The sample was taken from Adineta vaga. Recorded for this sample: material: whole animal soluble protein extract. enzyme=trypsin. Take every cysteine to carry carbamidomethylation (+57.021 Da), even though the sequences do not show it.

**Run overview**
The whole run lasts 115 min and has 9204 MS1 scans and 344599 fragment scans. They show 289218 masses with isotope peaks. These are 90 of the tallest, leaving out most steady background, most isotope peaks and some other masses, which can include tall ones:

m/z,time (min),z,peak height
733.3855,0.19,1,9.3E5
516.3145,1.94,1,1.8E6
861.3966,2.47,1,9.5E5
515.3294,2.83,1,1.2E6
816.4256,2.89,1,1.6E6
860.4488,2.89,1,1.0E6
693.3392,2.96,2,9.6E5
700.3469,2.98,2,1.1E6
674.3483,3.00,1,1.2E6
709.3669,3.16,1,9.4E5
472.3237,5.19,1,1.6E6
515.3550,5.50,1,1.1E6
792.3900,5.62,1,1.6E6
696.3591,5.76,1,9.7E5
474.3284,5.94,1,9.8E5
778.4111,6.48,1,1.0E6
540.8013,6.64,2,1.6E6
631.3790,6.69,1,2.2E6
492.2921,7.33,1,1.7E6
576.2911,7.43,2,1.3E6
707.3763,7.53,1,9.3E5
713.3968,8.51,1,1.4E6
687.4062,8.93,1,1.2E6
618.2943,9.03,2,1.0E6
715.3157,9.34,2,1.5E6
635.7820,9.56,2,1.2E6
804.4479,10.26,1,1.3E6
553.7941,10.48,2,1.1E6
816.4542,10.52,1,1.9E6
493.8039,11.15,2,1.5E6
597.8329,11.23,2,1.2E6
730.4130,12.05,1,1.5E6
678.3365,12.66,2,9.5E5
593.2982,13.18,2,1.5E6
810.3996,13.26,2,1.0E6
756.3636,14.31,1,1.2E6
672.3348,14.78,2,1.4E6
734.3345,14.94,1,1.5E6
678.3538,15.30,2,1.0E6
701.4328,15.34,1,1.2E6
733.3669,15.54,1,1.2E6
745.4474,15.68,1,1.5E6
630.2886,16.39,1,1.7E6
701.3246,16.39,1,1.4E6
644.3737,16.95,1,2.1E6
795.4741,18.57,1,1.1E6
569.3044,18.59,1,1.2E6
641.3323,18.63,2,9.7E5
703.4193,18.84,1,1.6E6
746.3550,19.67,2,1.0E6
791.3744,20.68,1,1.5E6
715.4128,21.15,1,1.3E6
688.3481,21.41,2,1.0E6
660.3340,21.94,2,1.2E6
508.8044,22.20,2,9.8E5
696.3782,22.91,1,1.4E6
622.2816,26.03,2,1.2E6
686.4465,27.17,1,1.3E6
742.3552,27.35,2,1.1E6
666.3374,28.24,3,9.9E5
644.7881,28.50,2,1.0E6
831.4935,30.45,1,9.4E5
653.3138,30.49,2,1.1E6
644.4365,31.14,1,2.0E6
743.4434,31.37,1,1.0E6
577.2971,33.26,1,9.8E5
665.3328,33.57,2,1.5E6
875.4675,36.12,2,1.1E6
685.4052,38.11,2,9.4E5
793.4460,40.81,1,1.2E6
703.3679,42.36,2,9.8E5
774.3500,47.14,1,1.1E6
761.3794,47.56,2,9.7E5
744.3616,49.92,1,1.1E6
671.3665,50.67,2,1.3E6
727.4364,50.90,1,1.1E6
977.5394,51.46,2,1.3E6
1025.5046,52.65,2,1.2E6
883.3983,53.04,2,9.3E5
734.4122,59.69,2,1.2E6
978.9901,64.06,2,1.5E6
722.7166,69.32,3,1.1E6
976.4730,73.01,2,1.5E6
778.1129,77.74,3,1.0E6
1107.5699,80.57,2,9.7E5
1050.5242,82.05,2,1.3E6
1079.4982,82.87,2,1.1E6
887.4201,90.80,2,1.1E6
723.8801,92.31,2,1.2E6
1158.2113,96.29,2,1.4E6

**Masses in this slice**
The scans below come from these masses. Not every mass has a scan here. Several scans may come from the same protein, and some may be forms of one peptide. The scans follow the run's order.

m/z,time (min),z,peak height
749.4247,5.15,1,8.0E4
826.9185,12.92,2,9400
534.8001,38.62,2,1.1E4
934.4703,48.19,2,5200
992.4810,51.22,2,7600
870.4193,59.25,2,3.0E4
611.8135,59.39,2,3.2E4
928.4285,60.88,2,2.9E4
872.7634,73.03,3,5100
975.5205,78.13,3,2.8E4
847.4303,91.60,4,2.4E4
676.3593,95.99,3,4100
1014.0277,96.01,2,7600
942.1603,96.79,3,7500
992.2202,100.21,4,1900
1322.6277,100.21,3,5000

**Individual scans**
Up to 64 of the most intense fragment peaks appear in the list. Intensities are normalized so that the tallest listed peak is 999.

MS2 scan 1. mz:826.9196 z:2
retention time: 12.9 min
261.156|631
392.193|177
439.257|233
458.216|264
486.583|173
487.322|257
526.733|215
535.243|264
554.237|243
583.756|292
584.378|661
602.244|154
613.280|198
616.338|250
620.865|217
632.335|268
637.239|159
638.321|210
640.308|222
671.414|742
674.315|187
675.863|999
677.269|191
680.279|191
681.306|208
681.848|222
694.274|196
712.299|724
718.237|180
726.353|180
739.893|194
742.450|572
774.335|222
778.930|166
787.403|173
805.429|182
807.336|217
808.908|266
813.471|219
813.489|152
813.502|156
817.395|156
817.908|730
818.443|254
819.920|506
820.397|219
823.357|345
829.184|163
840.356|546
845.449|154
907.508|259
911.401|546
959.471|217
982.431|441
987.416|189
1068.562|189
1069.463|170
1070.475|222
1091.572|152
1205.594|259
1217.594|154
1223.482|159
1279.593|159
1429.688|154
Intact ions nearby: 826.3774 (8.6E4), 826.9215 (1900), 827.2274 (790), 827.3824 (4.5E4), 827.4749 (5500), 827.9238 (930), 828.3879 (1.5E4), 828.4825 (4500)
Plausible peptides:
#1 SSQHNSAQAASPILNK: high
Annotation:
261.156: y2+
487.322: y4+
526.733: b11-NH3++
535.243: b11++
554.237: b5+
583.756: b12++
584.378: y5+
640.308: b13++
671.414: y6+
675.863: y13++
712.299: b7+
739.893: y14++
742.450: y7+
813.489: y8+
817.908: parent-H2O++
840.356: b8+
911.401: b9+
982.431: b10+
1069.463: b11+
1070.475: b11+ iso1
1279.593: b13+

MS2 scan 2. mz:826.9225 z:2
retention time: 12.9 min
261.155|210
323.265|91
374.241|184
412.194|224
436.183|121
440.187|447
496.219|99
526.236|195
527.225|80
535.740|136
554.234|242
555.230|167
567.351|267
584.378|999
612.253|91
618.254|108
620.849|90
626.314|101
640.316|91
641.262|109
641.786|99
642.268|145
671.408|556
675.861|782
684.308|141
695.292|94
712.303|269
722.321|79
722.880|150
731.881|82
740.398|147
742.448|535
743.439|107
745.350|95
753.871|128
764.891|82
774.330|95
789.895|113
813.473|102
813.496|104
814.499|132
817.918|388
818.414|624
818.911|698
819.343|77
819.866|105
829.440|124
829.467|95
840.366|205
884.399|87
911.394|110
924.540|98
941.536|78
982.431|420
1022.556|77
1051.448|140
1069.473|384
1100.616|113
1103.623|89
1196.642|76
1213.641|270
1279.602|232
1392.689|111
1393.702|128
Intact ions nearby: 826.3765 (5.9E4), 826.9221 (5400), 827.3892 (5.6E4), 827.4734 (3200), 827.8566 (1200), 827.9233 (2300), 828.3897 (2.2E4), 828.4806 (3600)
Same precursor as scan 1 and at about the same time. Recurring here: that scan's b13+, b13++, y2+, y5+, y6+, y7+, y8+ and y13++.
Plausible peptides:
#1 SSQHNSAQAASPILNK: high
Annotation:
261.155: y2+
374.241: y3+
412.194: a4+
440.187: b4+
526.236: b11-H2O++
554.234: b5+
567.351: y5-NH3+
584.378: y5+
640.316: b13++
641.262: b6+
671.408: y6+
675.861: y13++
684.308: a7+
712.303: b7+
742.448: y7+
745.350: b15-NH3++
753.871: b15++
813.473: y8+
817.918: parent-H2O++
818.414: parent-NH3++
818.911: parent-NH3++ iso1
840.366: b8+
911.394: b9+
941.536: y9+
982.431: b10+
1051.448: b11-H2O+
1069.473: b11+
1196.642: y12-NH3+
1213.641: y12+
1279.602: b13+
1392.689: b14+
1393.702: b14+ iso1

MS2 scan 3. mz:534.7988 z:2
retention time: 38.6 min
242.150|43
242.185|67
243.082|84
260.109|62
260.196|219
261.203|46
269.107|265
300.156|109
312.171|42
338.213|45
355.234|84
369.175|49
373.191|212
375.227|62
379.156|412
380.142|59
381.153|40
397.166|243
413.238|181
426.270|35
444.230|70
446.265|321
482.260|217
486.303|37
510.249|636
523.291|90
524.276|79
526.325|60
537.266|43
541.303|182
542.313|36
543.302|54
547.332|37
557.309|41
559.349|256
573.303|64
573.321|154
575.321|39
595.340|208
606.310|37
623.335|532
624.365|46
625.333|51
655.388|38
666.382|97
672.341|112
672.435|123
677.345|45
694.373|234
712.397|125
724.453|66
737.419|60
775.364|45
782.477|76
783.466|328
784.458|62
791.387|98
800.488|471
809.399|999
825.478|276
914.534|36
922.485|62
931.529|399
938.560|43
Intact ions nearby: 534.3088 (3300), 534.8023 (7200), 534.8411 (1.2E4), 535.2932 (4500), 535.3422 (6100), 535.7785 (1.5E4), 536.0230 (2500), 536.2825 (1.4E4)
Plausible peptides:
#1 HMQLLADLK: high
Annotation:
242.150: internal-QL
242.185: y2-H2O+
260.109: internal-MQ
260.196: y2+
269.107: b2+
300.156: internal-LAD
312.171: b5++
355.234: internal-QLL
369.175: a3+
373.191: internal-MQL
375.227: y3+
379.156: b3-H2O+
380.142: b3-NH3+
397.166: b3+
413.238: internal-LLAD
426.270: internal-QLLA
446.265: y4+
510.249: b4+
559.349: y5+
595.340: a5+
606.310: b5-NH3+
623.335: b5+
672.435: y6+
677.345: b6-NH3+
694.373: b6+
782.477: y7-H2O+
783.466: y7-NH3+
791.387: b7-H2O+
800.488: y7+
809.399: b7+
922.485: b8+
931.529: y8+

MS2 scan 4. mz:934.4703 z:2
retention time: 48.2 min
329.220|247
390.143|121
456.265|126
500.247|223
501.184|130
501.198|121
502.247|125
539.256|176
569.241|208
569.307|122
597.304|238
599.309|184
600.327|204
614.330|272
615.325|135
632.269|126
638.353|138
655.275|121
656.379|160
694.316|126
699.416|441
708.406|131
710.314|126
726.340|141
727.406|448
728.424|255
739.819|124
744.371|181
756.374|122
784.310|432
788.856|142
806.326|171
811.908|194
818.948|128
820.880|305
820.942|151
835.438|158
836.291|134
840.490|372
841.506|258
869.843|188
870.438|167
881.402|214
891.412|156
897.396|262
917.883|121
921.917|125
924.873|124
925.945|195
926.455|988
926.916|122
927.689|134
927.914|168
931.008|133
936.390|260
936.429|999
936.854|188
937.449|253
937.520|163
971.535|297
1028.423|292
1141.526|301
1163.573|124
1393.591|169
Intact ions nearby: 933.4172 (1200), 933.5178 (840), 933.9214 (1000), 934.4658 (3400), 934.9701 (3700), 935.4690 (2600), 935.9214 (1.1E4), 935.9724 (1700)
Plausible peptides:
#1 KVTGNNIIMLESYDDR: high
Annotation:
329.220: b3+
597.304: b6-NH3+
614.330: b6+
655.275: y5+
699.416: a7+
727.406: b7+
784.310: y6+
820.880: y14++
840.490: b8+
897.396: y7+
925.945: parent-NH3++
971.535: b9+
1028.423: y8+
1141.526: y9+

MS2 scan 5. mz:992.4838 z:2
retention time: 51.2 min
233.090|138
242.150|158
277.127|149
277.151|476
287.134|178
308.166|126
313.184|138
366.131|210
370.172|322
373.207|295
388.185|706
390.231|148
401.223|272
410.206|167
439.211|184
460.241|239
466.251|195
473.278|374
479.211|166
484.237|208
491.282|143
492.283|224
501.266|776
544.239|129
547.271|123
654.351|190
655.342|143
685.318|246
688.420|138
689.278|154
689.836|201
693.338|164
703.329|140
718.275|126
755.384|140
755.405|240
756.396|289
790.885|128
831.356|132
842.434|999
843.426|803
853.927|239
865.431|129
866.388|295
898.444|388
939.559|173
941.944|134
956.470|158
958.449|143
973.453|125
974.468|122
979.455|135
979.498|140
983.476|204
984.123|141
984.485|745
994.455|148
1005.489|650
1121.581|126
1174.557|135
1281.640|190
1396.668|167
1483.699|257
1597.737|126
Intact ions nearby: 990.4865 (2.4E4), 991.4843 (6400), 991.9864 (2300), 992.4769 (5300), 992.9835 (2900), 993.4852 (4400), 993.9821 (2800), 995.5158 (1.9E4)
Plausible peptides:
#1 TSAQISDYLYSTYTDKK: high
Annotation:
242.150: internal-QI
287.134: internal-SAQ
366.131: internal-SDY
370.172: b4-H2O+
373.207: y3-NH3+
388.185: b4+
390.231: y3+
473.278: y4-H2O+
479.211: internal-ISDY
484.237: b5-NH3+
491.282: y4+
501.266: b5+
654.351: y5+
685.318: b7-H2O+
689.836: y11-H2O++
703.329: b7+
755.384: y6+
842.434: y7+
853.927: y14-H2O++
866.388: b8+
898.444: y15++
941.944: y16++
983.476: parent-H2O++
1005.489: y8+
1281.640: y10+
1396.668: y11+
1483.699: y12+

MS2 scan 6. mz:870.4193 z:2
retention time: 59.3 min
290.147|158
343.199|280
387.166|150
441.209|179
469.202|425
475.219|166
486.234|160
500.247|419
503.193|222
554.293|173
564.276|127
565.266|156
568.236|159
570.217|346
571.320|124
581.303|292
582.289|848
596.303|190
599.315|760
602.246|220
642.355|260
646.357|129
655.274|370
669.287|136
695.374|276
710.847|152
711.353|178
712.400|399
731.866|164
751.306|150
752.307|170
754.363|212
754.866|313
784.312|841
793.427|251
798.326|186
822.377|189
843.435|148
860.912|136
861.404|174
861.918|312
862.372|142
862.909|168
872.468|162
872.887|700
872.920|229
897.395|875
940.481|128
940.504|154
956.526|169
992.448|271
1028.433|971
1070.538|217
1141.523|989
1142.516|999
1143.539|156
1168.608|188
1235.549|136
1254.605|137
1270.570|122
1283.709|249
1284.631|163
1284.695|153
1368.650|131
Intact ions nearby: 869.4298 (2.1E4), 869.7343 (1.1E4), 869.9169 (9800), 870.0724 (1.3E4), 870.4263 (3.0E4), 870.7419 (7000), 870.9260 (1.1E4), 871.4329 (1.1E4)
Against scan 4, this peptide measures about 128.10 Da lighter. Recurring here: scan 4's y5+, y6+, y7+, y8+ and y9+. Shifted by that mass: that scan's b6+ to 486.234 (b5+ here), b7+ to 599.315 (b6+ here), b8+ to 712.400 (b7+ here), b9+ to 843.435 (b8+ here).
Plausible peptides:
#1 VTGNNIIMLESYDDR: high
Annotation:
290.147: y2+
387.166: y3-H2O+
469.202: b5-NH3+
486.234: b5+
568.236: y4+
571.320: a6+
581.303: b6-H2O+
582.289: b6-NH3+
599.315: b6+
655.274: y5+
695.374: b7-NH3+
712.400: b7+
784.312: y6+
843.435: b8+
861.404: parent-H2O++
897.395: y7+
956.526: b9+
1028.433: y8+
1141.523: y9+
1254.605: y10+
1368.650: y11+

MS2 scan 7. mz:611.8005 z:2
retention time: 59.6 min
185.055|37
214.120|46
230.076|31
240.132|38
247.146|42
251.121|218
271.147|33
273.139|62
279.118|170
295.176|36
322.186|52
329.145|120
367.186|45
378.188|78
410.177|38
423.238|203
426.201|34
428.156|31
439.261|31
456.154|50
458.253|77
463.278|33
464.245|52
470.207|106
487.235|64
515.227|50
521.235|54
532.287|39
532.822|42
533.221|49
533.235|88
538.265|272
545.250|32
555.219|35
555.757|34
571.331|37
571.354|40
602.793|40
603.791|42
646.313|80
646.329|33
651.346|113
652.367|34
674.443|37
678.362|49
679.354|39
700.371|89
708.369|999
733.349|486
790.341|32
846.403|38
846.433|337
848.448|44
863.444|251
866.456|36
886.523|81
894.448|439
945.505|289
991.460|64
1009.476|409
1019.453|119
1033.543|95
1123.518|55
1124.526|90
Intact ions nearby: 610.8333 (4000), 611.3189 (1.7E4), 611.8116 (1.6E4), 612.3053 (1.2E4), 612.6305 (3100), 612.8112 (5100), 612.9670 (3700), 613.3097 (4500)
Plausible peptides:
#1 VNDWGLDTFR: high
Annotation:
214.120: b2+
230.076: internal-ND
322.186: y2+
329.145: b3+
423.238: y3+
515.227: b4+
521.235: y4-NH3+
538.265: y4+
555.219: b5-NH3+
602.793: parent-H2O++
651.346: y5+
708.369: y6+
894.448: y7+
991.460: y8-H2O+
1009.476: y8+
1123.518: y9+

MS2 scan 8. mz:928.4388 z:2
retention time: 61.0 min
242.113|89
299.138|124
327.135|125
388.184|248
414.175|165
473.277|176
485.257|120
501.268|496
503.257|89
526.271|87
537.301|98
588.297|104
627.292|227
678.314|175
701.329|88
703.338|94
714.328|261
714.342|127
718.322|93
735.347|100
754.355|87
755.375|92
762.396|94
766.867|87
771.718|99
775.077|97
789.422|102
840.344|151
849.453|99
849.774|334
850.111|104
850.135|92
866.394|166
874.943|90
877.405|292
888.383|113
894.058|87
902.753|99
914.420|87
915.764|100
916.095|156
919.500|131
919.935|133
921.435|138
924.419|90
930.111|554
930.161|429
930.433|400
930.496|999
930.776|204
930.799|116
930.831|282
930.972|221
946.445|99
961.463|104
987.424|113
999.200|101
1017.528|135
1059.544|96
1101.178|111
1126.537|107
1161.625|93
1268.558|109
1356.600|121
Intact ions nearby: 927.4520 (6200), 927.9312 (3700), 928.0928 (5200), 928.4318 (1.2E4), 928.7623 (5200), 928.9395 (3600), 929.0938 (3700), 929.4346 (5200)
Against scan 5, this peptide measures about 128.09 Da lighter. Shared peaks include scan 5's b4+, b5+, b7+ and b8+. Shifted by that mass: that scan's y6+ to 627.292 (y5+ here), y7+ to 714.328 (y6+ here), y8+ to 877.405 (y7+ here), y11+ to 1268.558 (y10+ here).
Plausible peptides:
#1 TSAQISDYLYSTYTDK: high
Annotation:
242.113: b3-H2O+
388.184: b4+
501.268: b5+
588.297: b6+
627.292: y5+
678.314: y11++
703.338: b7+
714.328: y6+
866.394: b8+
877.405: y7+
919.935: parent-NH3++
961.463: b9-H2O+
1268.558: y10+

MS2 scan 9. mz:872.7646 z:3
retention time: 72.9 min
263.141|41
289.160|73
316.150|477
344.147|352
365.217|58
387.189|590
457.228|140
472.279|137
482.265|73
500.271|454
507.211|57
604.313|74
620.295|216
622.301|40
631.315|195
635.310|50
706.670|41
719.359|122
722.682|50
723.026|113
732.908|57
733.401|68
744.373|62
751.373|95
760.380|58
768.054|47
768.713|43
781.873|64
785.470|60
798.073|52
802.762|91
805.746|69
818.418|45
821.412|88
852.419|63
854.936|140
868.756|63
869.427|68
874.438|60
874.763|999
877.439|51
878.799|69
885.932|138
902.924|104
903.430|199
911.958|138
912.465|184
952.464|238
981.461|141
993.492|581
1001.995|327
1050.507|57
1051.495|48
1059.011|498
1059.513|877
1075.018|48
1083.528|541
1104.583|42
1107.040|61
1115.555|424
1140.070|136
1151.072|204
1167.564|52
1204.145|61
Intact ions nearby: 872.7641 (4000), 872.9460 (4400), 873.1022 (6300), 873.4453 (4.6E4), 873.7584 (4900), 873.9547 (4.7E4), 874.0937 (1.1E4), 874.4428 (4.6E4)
Plausible peptides:
#1 SDLALMYNDESVLENHHLAVAFK: low
#2 SDLAIMYNDESVLENHHLAVAFK: low
Annotation, taking the likeliest candidate:
316.150: b3+
365.217: y3+
387.189: b4+
472.279: a5+
482.265: b5-H2O+
500.271: b5+
631.315: b6+
732.908: y13++
785.470: y7+
854.936: y15++
911.958: y16++
912.465: y16++ iso1
993.492: y17++
1050.507: y18-NH3++
1059.011: y18++
1059.513: y18++ iso1
1107.040: y19-NH3++
1115.555: y19++
1151.072: y20++

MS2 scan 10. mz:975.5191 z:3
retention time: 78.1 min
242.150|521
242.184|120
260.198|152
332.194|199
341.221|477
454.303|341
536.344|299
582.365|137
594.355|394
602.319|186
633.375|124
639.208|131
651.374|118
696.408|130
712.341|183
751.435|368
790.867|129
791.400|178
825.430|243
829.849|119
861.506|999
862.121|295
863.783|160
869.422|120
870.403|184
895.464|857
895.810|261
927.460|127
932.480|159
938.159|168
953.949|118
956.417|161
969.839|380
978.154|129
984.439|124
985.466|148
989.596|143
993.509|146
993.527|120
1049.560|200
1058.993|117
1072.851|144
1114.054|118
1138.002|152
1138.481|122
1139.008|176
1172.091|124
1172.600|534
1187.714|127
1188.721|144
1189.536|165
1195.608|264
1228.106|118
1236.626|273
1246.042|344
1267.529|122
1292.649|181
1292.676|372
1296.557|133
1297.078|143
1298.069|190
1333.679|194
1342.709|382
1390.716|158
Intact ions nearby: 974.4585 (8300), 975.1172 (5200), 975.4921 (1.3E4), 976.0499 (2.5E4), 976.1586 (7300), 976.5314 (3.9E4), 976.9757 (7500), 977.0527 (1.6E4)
Plausible peptides:
#1 IQVLQNMIHCADLSNPTKPLDIYIK: high
Annotation:
242.150: b2+
260.198: y2+
341.221: b3+
454.303: b4+
536.344: y4+
582.365: b5+
594.355: y10++
602.319: internal-PLDIY
651.374: y5+
696.408: b6+
712.341: b12++
751.435: y13++
861.506: y7+
869.422: b15++
969.839: parent-NH3+++
989.596: y8+
1049.560: y18++
1172.091: y20++
1187.714: y10+
1188.721: y10+ iso1
1292.676: y22++
1333.679: y23-NH3++

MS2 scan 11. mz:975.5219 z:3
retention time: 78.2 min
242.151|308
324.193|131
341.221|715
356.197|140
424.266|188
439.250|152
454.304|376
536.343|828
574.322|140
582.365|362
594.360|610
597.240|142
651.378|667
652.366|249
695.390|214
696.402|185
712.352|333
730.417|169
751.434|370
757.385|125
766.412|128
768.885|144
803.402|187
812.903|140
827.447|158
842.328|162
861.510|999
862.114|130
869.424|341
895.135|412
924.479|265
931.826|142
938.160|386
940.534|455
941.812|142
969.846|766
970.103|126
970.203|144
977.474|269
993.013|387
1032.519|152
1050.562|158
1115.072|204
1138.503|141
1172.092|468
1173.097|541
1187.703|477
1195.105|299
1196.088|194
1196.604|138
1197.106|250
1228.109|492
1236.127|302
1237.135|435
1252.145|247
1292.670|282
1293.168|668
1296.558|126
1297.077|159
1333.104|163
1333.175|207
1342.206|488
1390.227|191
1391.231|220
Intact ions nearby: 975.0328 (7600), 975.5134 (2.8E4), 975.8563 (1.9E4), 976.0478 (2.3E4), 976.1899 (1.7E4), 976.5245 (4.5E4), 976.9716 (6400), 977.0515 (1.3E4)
The same precursor as scan 10 and at about the same time. Recurring here: that scan's y4+, y5+, y7+, y10+, y10++, y13++, y20++ and y22++.
Plausible peptides:
#1 IQVLQNMIHCADLSNPTKPLDIYIK: high
Annotation:
242.151: b2+
324.193: b3-NH3+
341.221: b3+
454.304: b4+
536.343: y4+
582.365: b5+
594.360: y10++
651.378: y5+
652.366: internal-PTKPLD
696.402: b6+
712.352: b12++
751.434: y13++
768.885: b13++
803.402: b14-H2O++
827.447: b7+
861.510: y7+
862.114: y22+++
869.424: b15++
895.135: y23+++
924.479: y16++
940.534: b8+
969.846: parent-NH3+++
993.013: y17++
1032.519: b18++
1115.072: y19++
1172.092: y20++
1187.703: y10+
1195.105: b21++
1236.127: y21++
1292.670: y22++
1293.168: y22++ iso1
1333.175: b23++
1342.206: y23++

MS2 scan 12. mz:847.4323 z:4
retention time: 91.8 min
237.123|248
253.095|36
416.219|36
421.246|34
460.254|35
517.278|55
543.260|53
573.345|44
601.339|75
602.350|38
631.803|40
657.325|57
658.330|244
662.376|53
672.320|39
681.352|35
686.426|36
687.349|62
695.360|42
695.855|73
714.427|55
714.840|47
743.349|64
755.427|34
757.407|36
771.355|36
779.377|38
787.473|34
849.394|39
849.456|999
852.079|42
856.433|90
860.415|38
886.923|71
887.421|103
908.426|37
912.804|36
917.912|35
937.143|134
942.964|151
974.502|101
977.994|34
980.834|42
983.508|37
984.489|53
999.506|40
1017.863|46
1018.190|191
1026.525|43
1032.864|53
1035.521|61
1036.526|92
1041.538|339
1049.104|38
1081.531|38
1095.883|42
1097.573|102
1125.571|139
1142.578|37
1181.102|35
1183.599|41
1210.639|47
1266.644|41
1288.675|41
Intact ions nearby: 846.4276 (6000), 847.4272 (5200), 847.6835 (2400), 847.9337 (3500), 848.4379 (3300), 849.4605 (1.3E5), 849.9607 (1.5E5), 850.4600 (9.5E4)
Plausible peptides:
#1 TYAIEPHTLISYLLTLEDHYQQVPYHNK: fairly high
Annotation:
237.123: a2+
657.325: y10++
658.330: y5+
695.360: b12++
714.840: y11++
757.407: y6+
937.143: y23+++
942.964: y15++
999.506: y16++
1017.863: y25+++
1026.525: b9+
1041.538: y26+++
1095.883: y27+++
1181.102: y19++

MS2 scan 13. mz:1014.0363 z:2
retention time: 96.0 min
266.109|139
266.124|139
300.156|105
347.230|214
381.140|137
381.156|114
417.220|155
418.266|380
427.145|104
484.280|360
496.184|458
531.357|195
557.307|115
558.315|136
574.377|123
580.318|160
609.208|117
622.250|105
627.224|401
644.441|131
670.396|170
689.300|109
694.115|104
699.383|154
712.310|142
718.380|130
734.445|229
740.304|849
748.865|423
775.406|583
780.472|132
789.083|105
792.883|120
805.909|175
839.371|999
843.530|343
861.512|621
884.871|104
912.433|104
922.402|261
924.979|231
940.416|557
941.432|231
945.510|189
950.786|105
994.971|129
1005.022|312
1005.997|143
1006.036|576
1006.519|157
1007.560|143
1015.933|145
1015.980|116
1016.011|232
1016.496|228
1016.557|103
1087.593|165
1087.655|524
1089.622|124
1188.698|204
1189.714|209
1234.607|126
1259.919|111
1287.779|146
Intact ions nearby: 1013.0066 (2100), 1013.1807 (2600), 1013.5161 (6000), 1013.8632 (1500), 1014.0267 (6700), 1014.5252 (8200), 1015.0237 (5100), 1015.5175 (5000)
Plausible peptides:
#1 HQDDMIVTPFAQLLASLK: high
Annotation:
266.124: b2+
347.230: y3+
381.156: b3+
418.266: y4+
496.184: b4+
531.357: y5+
557.307: internal-PFAQL
609.208: b5-H2O+
627.224: b5+
644.441: y6+
670.396: internal-PFAQLL
712.310: a6+
740.304: b6+
748.865: b13++
839.371: b7+
843.530: y8+
912.433: a8+
922.402: b8-H2O+
940.416: b8+
945.510: y17++
1005.022: parent-H2O++
1087.655: y10+
1188.698: y11+
1287.779: y12+

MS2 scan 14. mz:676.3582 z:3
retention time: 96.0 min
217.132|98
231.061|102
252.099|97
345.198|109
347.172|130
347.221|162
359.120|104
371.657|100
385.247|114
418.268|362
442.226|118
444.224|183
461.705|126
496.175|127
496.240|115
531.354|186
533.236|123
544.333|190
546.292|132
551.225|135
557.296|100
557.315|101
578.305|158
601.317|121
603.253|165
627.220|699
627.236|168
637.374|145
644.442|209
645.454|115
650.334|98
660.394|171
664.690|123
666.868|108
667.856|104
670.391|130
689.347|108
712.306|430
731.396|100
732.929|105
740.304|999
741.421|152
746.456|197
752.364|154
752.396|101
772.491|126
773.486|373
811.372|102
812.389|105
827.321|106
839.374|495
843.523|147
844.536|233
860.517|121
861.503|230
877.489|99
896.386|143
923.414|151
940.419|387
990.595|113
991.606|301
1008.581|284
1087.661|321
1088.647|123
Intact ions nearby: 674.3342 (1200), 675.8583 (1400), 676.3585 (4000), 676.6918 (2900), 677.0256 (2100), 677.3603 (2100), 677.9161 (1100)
Same neutral mass as scan 13, at another charge and at about the same time. Recurring here: scan 13's b6+, b7+, b8+, y4+, y5+, y6+, y8+ and y10+.
Plausible peptides:
#1 HQDDMIVTPFAQLLASLK: high
Annotation:
347.172: internal-FAQ
359.120: internal-QDD
385.247: internal-LLAS
418.268: y4+
444.224: internal-PFAQ
461.705: b8-H2O++
496.175: b4+
531.354: y5+
544.333: y10++
627.220: b5+
644.442: y6+
670.391: internal-PFAQLL
712.306: a6+
740.304: b6+
772.491: y7+
839.374: b7+
843.523: y8+
940.419: b8+
990.595: y9+
1087.661: y10+

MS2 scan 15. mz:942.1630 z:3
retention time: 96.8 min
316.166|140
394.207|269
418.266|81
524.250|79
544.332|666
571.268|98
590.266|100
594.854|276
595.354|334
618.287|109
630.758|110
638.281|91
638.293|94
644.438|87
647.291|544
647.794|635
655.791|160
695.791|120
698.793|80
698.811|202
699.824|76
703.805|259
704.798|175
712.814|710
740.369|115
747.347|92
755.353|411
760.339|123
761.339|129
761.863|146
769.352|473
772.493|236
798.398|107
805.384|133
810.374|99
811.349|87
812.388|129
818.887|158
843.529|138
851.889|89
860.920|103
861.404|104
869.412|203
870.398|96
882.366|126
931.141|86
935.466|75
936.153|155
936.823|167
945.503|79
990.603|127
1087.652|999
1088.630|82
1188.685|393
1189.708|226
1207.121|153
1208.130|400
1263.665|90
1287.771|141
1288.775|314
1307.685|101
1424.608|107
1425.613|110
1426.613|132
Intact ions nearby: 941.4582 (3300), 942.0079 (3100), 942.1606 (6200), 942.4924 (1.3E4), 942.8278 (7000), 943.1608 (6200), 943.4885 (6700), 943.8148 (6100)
Against scan 13, the neutral mass is about 797.41 Da heavier. Shared peaks include that scan's y4+, y6+, y8+, y10+, y11+, y12+ and y17++. Shifted by that mass: scan 13's b5+ to 1424.608 (b13+ here).
Plausible peptides:
#1 NPSIGSELHQDDMIVTPFAQLLASLK: high
Annotation:
316.166: internal-PFA
394.207: b4-H2O+
418.266: y4+
544.332: y10++
594.854: y11++
595.354: y11++ iso1
638.281: b12-H2O++
644.438: y6+
647.291: b12++
647.794: b12++ iso1
703.805: b13-H2O++
712.814: b13++
760.339: b14-H2O++
769.352: b14++
772.493: y7+
798.398: b8+
810.374: b15-NH3++
818.887: b15++
843.529: y8+
869.412: b16++
935.466: b9+
936.153: parent-H2O+++
945.503: y17++
990.603: y9+
1087.652: y10+
1188.685: y11+
1207.121: y22++
1263.665: y23++
1287.771: y12+
1424.608: b13+
1425.613: b13+ iso1
1426.613: b13+ iso2

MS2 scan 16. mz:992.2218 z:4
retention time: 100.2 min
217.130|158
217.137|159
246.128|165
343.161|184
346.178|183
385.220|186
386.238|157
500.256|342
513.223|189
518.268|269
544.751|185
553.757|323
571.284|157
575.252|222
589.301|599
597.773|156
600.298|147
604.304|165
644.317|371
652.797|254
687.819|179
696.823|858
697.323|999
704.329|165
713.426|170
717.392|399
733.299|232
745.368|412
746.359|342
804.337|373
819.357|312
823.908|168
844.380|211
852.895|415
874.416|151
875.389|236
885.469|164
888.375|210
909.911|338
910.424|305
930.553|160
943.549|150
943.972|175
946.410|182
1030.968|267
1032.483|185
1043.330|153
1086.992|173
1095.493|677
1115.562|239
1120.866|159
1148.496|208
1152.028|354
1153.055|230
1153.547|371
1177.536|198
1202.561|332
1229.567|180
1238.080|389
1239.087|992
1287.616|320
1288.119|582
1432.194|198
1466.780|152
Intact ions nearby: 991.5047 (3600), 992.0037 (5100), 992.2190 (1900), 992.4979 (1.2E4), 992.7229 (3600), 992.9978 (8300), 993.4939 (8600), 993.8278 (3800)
Plausible peptides:
#1 MITTAADDSSLSQAVATLEELDWCLEQLETMQTHK: high
Annotation:
217.137: a2+
346.178: b3+
385.220: y3+
500.256: b5-H2O+
518.268: b5+
571.284: b6-H2O+
589.301: b6+
644.317: y5+
704.329: b7+
745.368: y6+
819.357: b8+
874.416: y7+
888.375: b9-H2O+
909.911: y14++
1030.968: y16++
1086.992: y17-NH3++
1095.493: y17++
1115.562: y9+
1152.028: y18++
1202.561: y19++
1229.567: y20-NH3++
1238.080: y20++
1287.616: y21++
1288.119: y21++ iso1

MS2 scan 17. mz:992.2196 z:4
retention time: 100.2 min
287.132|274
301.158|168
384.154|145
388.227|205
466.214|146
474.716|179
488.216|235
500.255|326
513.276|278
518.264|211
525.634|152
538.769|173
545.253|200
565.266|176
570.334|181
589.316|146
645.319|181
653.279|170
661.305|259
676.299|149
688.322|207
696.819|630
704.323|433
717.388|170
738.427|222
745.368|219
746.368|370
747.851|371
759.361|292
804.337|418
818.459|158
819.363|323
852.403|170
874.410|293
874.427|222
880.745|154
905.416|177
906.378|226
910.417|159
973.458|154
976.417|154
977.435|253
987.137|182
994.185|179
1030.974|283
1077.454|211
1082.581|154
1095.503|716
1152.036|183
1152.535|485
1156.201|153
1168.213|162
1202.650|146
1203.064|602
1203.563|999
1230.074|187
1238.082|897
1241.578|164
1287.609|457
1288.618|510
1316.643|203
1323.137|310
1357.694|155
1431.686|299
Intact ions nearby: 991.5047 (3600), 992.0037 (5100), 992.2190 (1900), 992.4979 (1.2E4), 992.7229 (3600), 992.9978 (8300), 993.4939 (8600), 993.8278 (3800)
Same precursor as scan 16 and at about the same time. The peaks in common include scan 16's b8+, y6+, y7+, y16++, y17++, y18++, y20++ and y21++.
Plausible peptides:
#1 MITTAADDSSLSQAVATLEELDWCLEQLETMQTHK: fairly high
Annotation:
500.255: b5-H2O+
513.276: y4+
518.264: b5+
704.323: b7+
745.368: y6+
759.361: y12++
819.363: b8+
852.403: y13++
874.410: y7+
906.378: b9+
1030.974: y16++
1095.503: y17++
1152.036: y18++
1152.535: y18++ iso1
1238.082: y20++
1287.609: y21++
1323.137: y22++
1357.694: y11+

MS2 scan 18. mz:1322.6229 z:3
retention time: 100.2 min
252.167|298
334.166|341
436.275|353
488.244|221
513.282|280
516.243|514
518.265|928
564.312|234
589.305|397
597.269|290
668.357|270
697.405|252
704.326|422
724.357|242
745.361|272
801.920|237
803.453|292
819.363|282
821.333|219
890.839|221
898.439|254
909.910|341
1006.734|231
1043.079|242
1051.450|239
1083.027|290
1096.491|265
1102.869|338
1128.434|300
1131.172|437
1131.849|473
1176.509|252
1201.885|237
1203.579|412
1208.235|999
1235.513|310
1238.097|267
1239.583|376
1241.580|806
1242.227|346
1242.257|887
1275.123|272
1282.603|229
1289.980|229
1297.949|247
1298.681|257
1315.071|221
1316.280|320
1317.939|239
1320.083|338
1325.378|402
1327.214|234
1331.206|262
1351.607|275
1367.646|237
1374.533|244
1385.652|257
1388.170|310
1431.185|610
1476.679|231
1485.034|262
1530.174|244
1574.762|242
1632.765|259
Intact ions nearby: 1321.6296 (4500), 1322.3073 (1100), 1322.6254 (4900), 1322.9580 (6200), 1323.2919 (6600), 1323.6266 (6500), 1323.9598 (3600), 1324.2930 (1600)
Same neutral mass as scan 17, at another charge and at about the same time. Shared peaks include that scan's b5+, b7+, b8+, y4+, y6+ and y20++.
Plausible peptides:
#1 MITTAADDSSLSQAVATLEELDWCLEQLETMQTHK: low
Annotation:
513.282: y4+
518.265: b5+
589.305: b6+
704.326: b7+
745.361: y6+
819.363: b8+
909.910: y14++
1238.097: y20++

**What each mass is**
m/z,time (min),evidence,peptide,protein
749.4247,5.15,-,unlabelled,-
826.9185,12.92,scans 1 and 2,SSQHNSAQAASPILNK,Phosphodiesterase (A0A813UNX1)
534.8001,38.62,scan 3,HMQLLADLK,Phosphodiesterase (A0A813UNX1)
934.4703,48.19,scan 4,KVTGNNIIMLESYDDR,Phosphodiesterase (A0A813UNX1)
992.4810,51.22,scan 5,TSAQISDYLYSTYTDKK,Phosphodiesterase (A0A813UNX1)
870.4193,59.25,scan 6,VTGNNIIMLESYDDR,Phosphodiesterase (A0A813UNX1)
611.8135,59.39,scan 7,VNDWGLDTFR,a variant or close relative of Phosphodiesterase (A0A813UNX1)
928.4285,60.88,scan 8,TSAQISDYLYSTYTDK,Phosphodiesterase (A0A813UNX1)
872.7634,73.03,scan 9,SDLALMYNDESVLENHHLAVAFK (I or L uncertain),Phosphodiesterase (A0A813UNX1)
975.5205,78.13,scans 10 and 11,IQVLQNMIHCADLSNPTKPLDIYIK,Phosphodiesterase (A0A813UNX1)
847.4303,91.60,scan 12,TYAIEPHTLISYLLTLEDHYQQVPYHNK,Phosphodiesterase (A0A813UNX1)
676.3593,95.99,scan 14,HQDDMIVTPFAQLLASLK,Phosphodiesterase (A0A813UNX1)
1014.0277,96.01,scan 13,HQDDMIVTPFAQLLASLK,Phosphodiesterase (A0A813UNX1)
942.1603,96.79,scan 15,NPSIGSELHQDDMIVTPFAQLLASLK,a variant or close relative of Phosphodiesterase (A0A813UNX1)
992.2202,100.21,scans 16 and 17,MITTAADDSSLSQAVATLEELDWCLEQLETMQTHK,a variant or close relative of Phosphodiesterase (A0A813UNX1)
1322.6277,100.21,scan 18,MITTAADDSSLSQAVATLEELDWCLEQLETMQTHK (uncertain),"a variant or close relative of Phosphodiesterase (A0A813UNX1), if the peptide is right"

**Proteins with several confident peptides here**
- Scans 1, 2, 3, 4, 5, 6, 7, 8, 9, 10, 11, 12, 13, 14, 15, 16 and 17: 13 peptides of Phosphodiesterase (EDS130_LOCUS6110, A0A813UNX1, Adineta ricciae) or of its close relatives. Scan 18 may belong here too.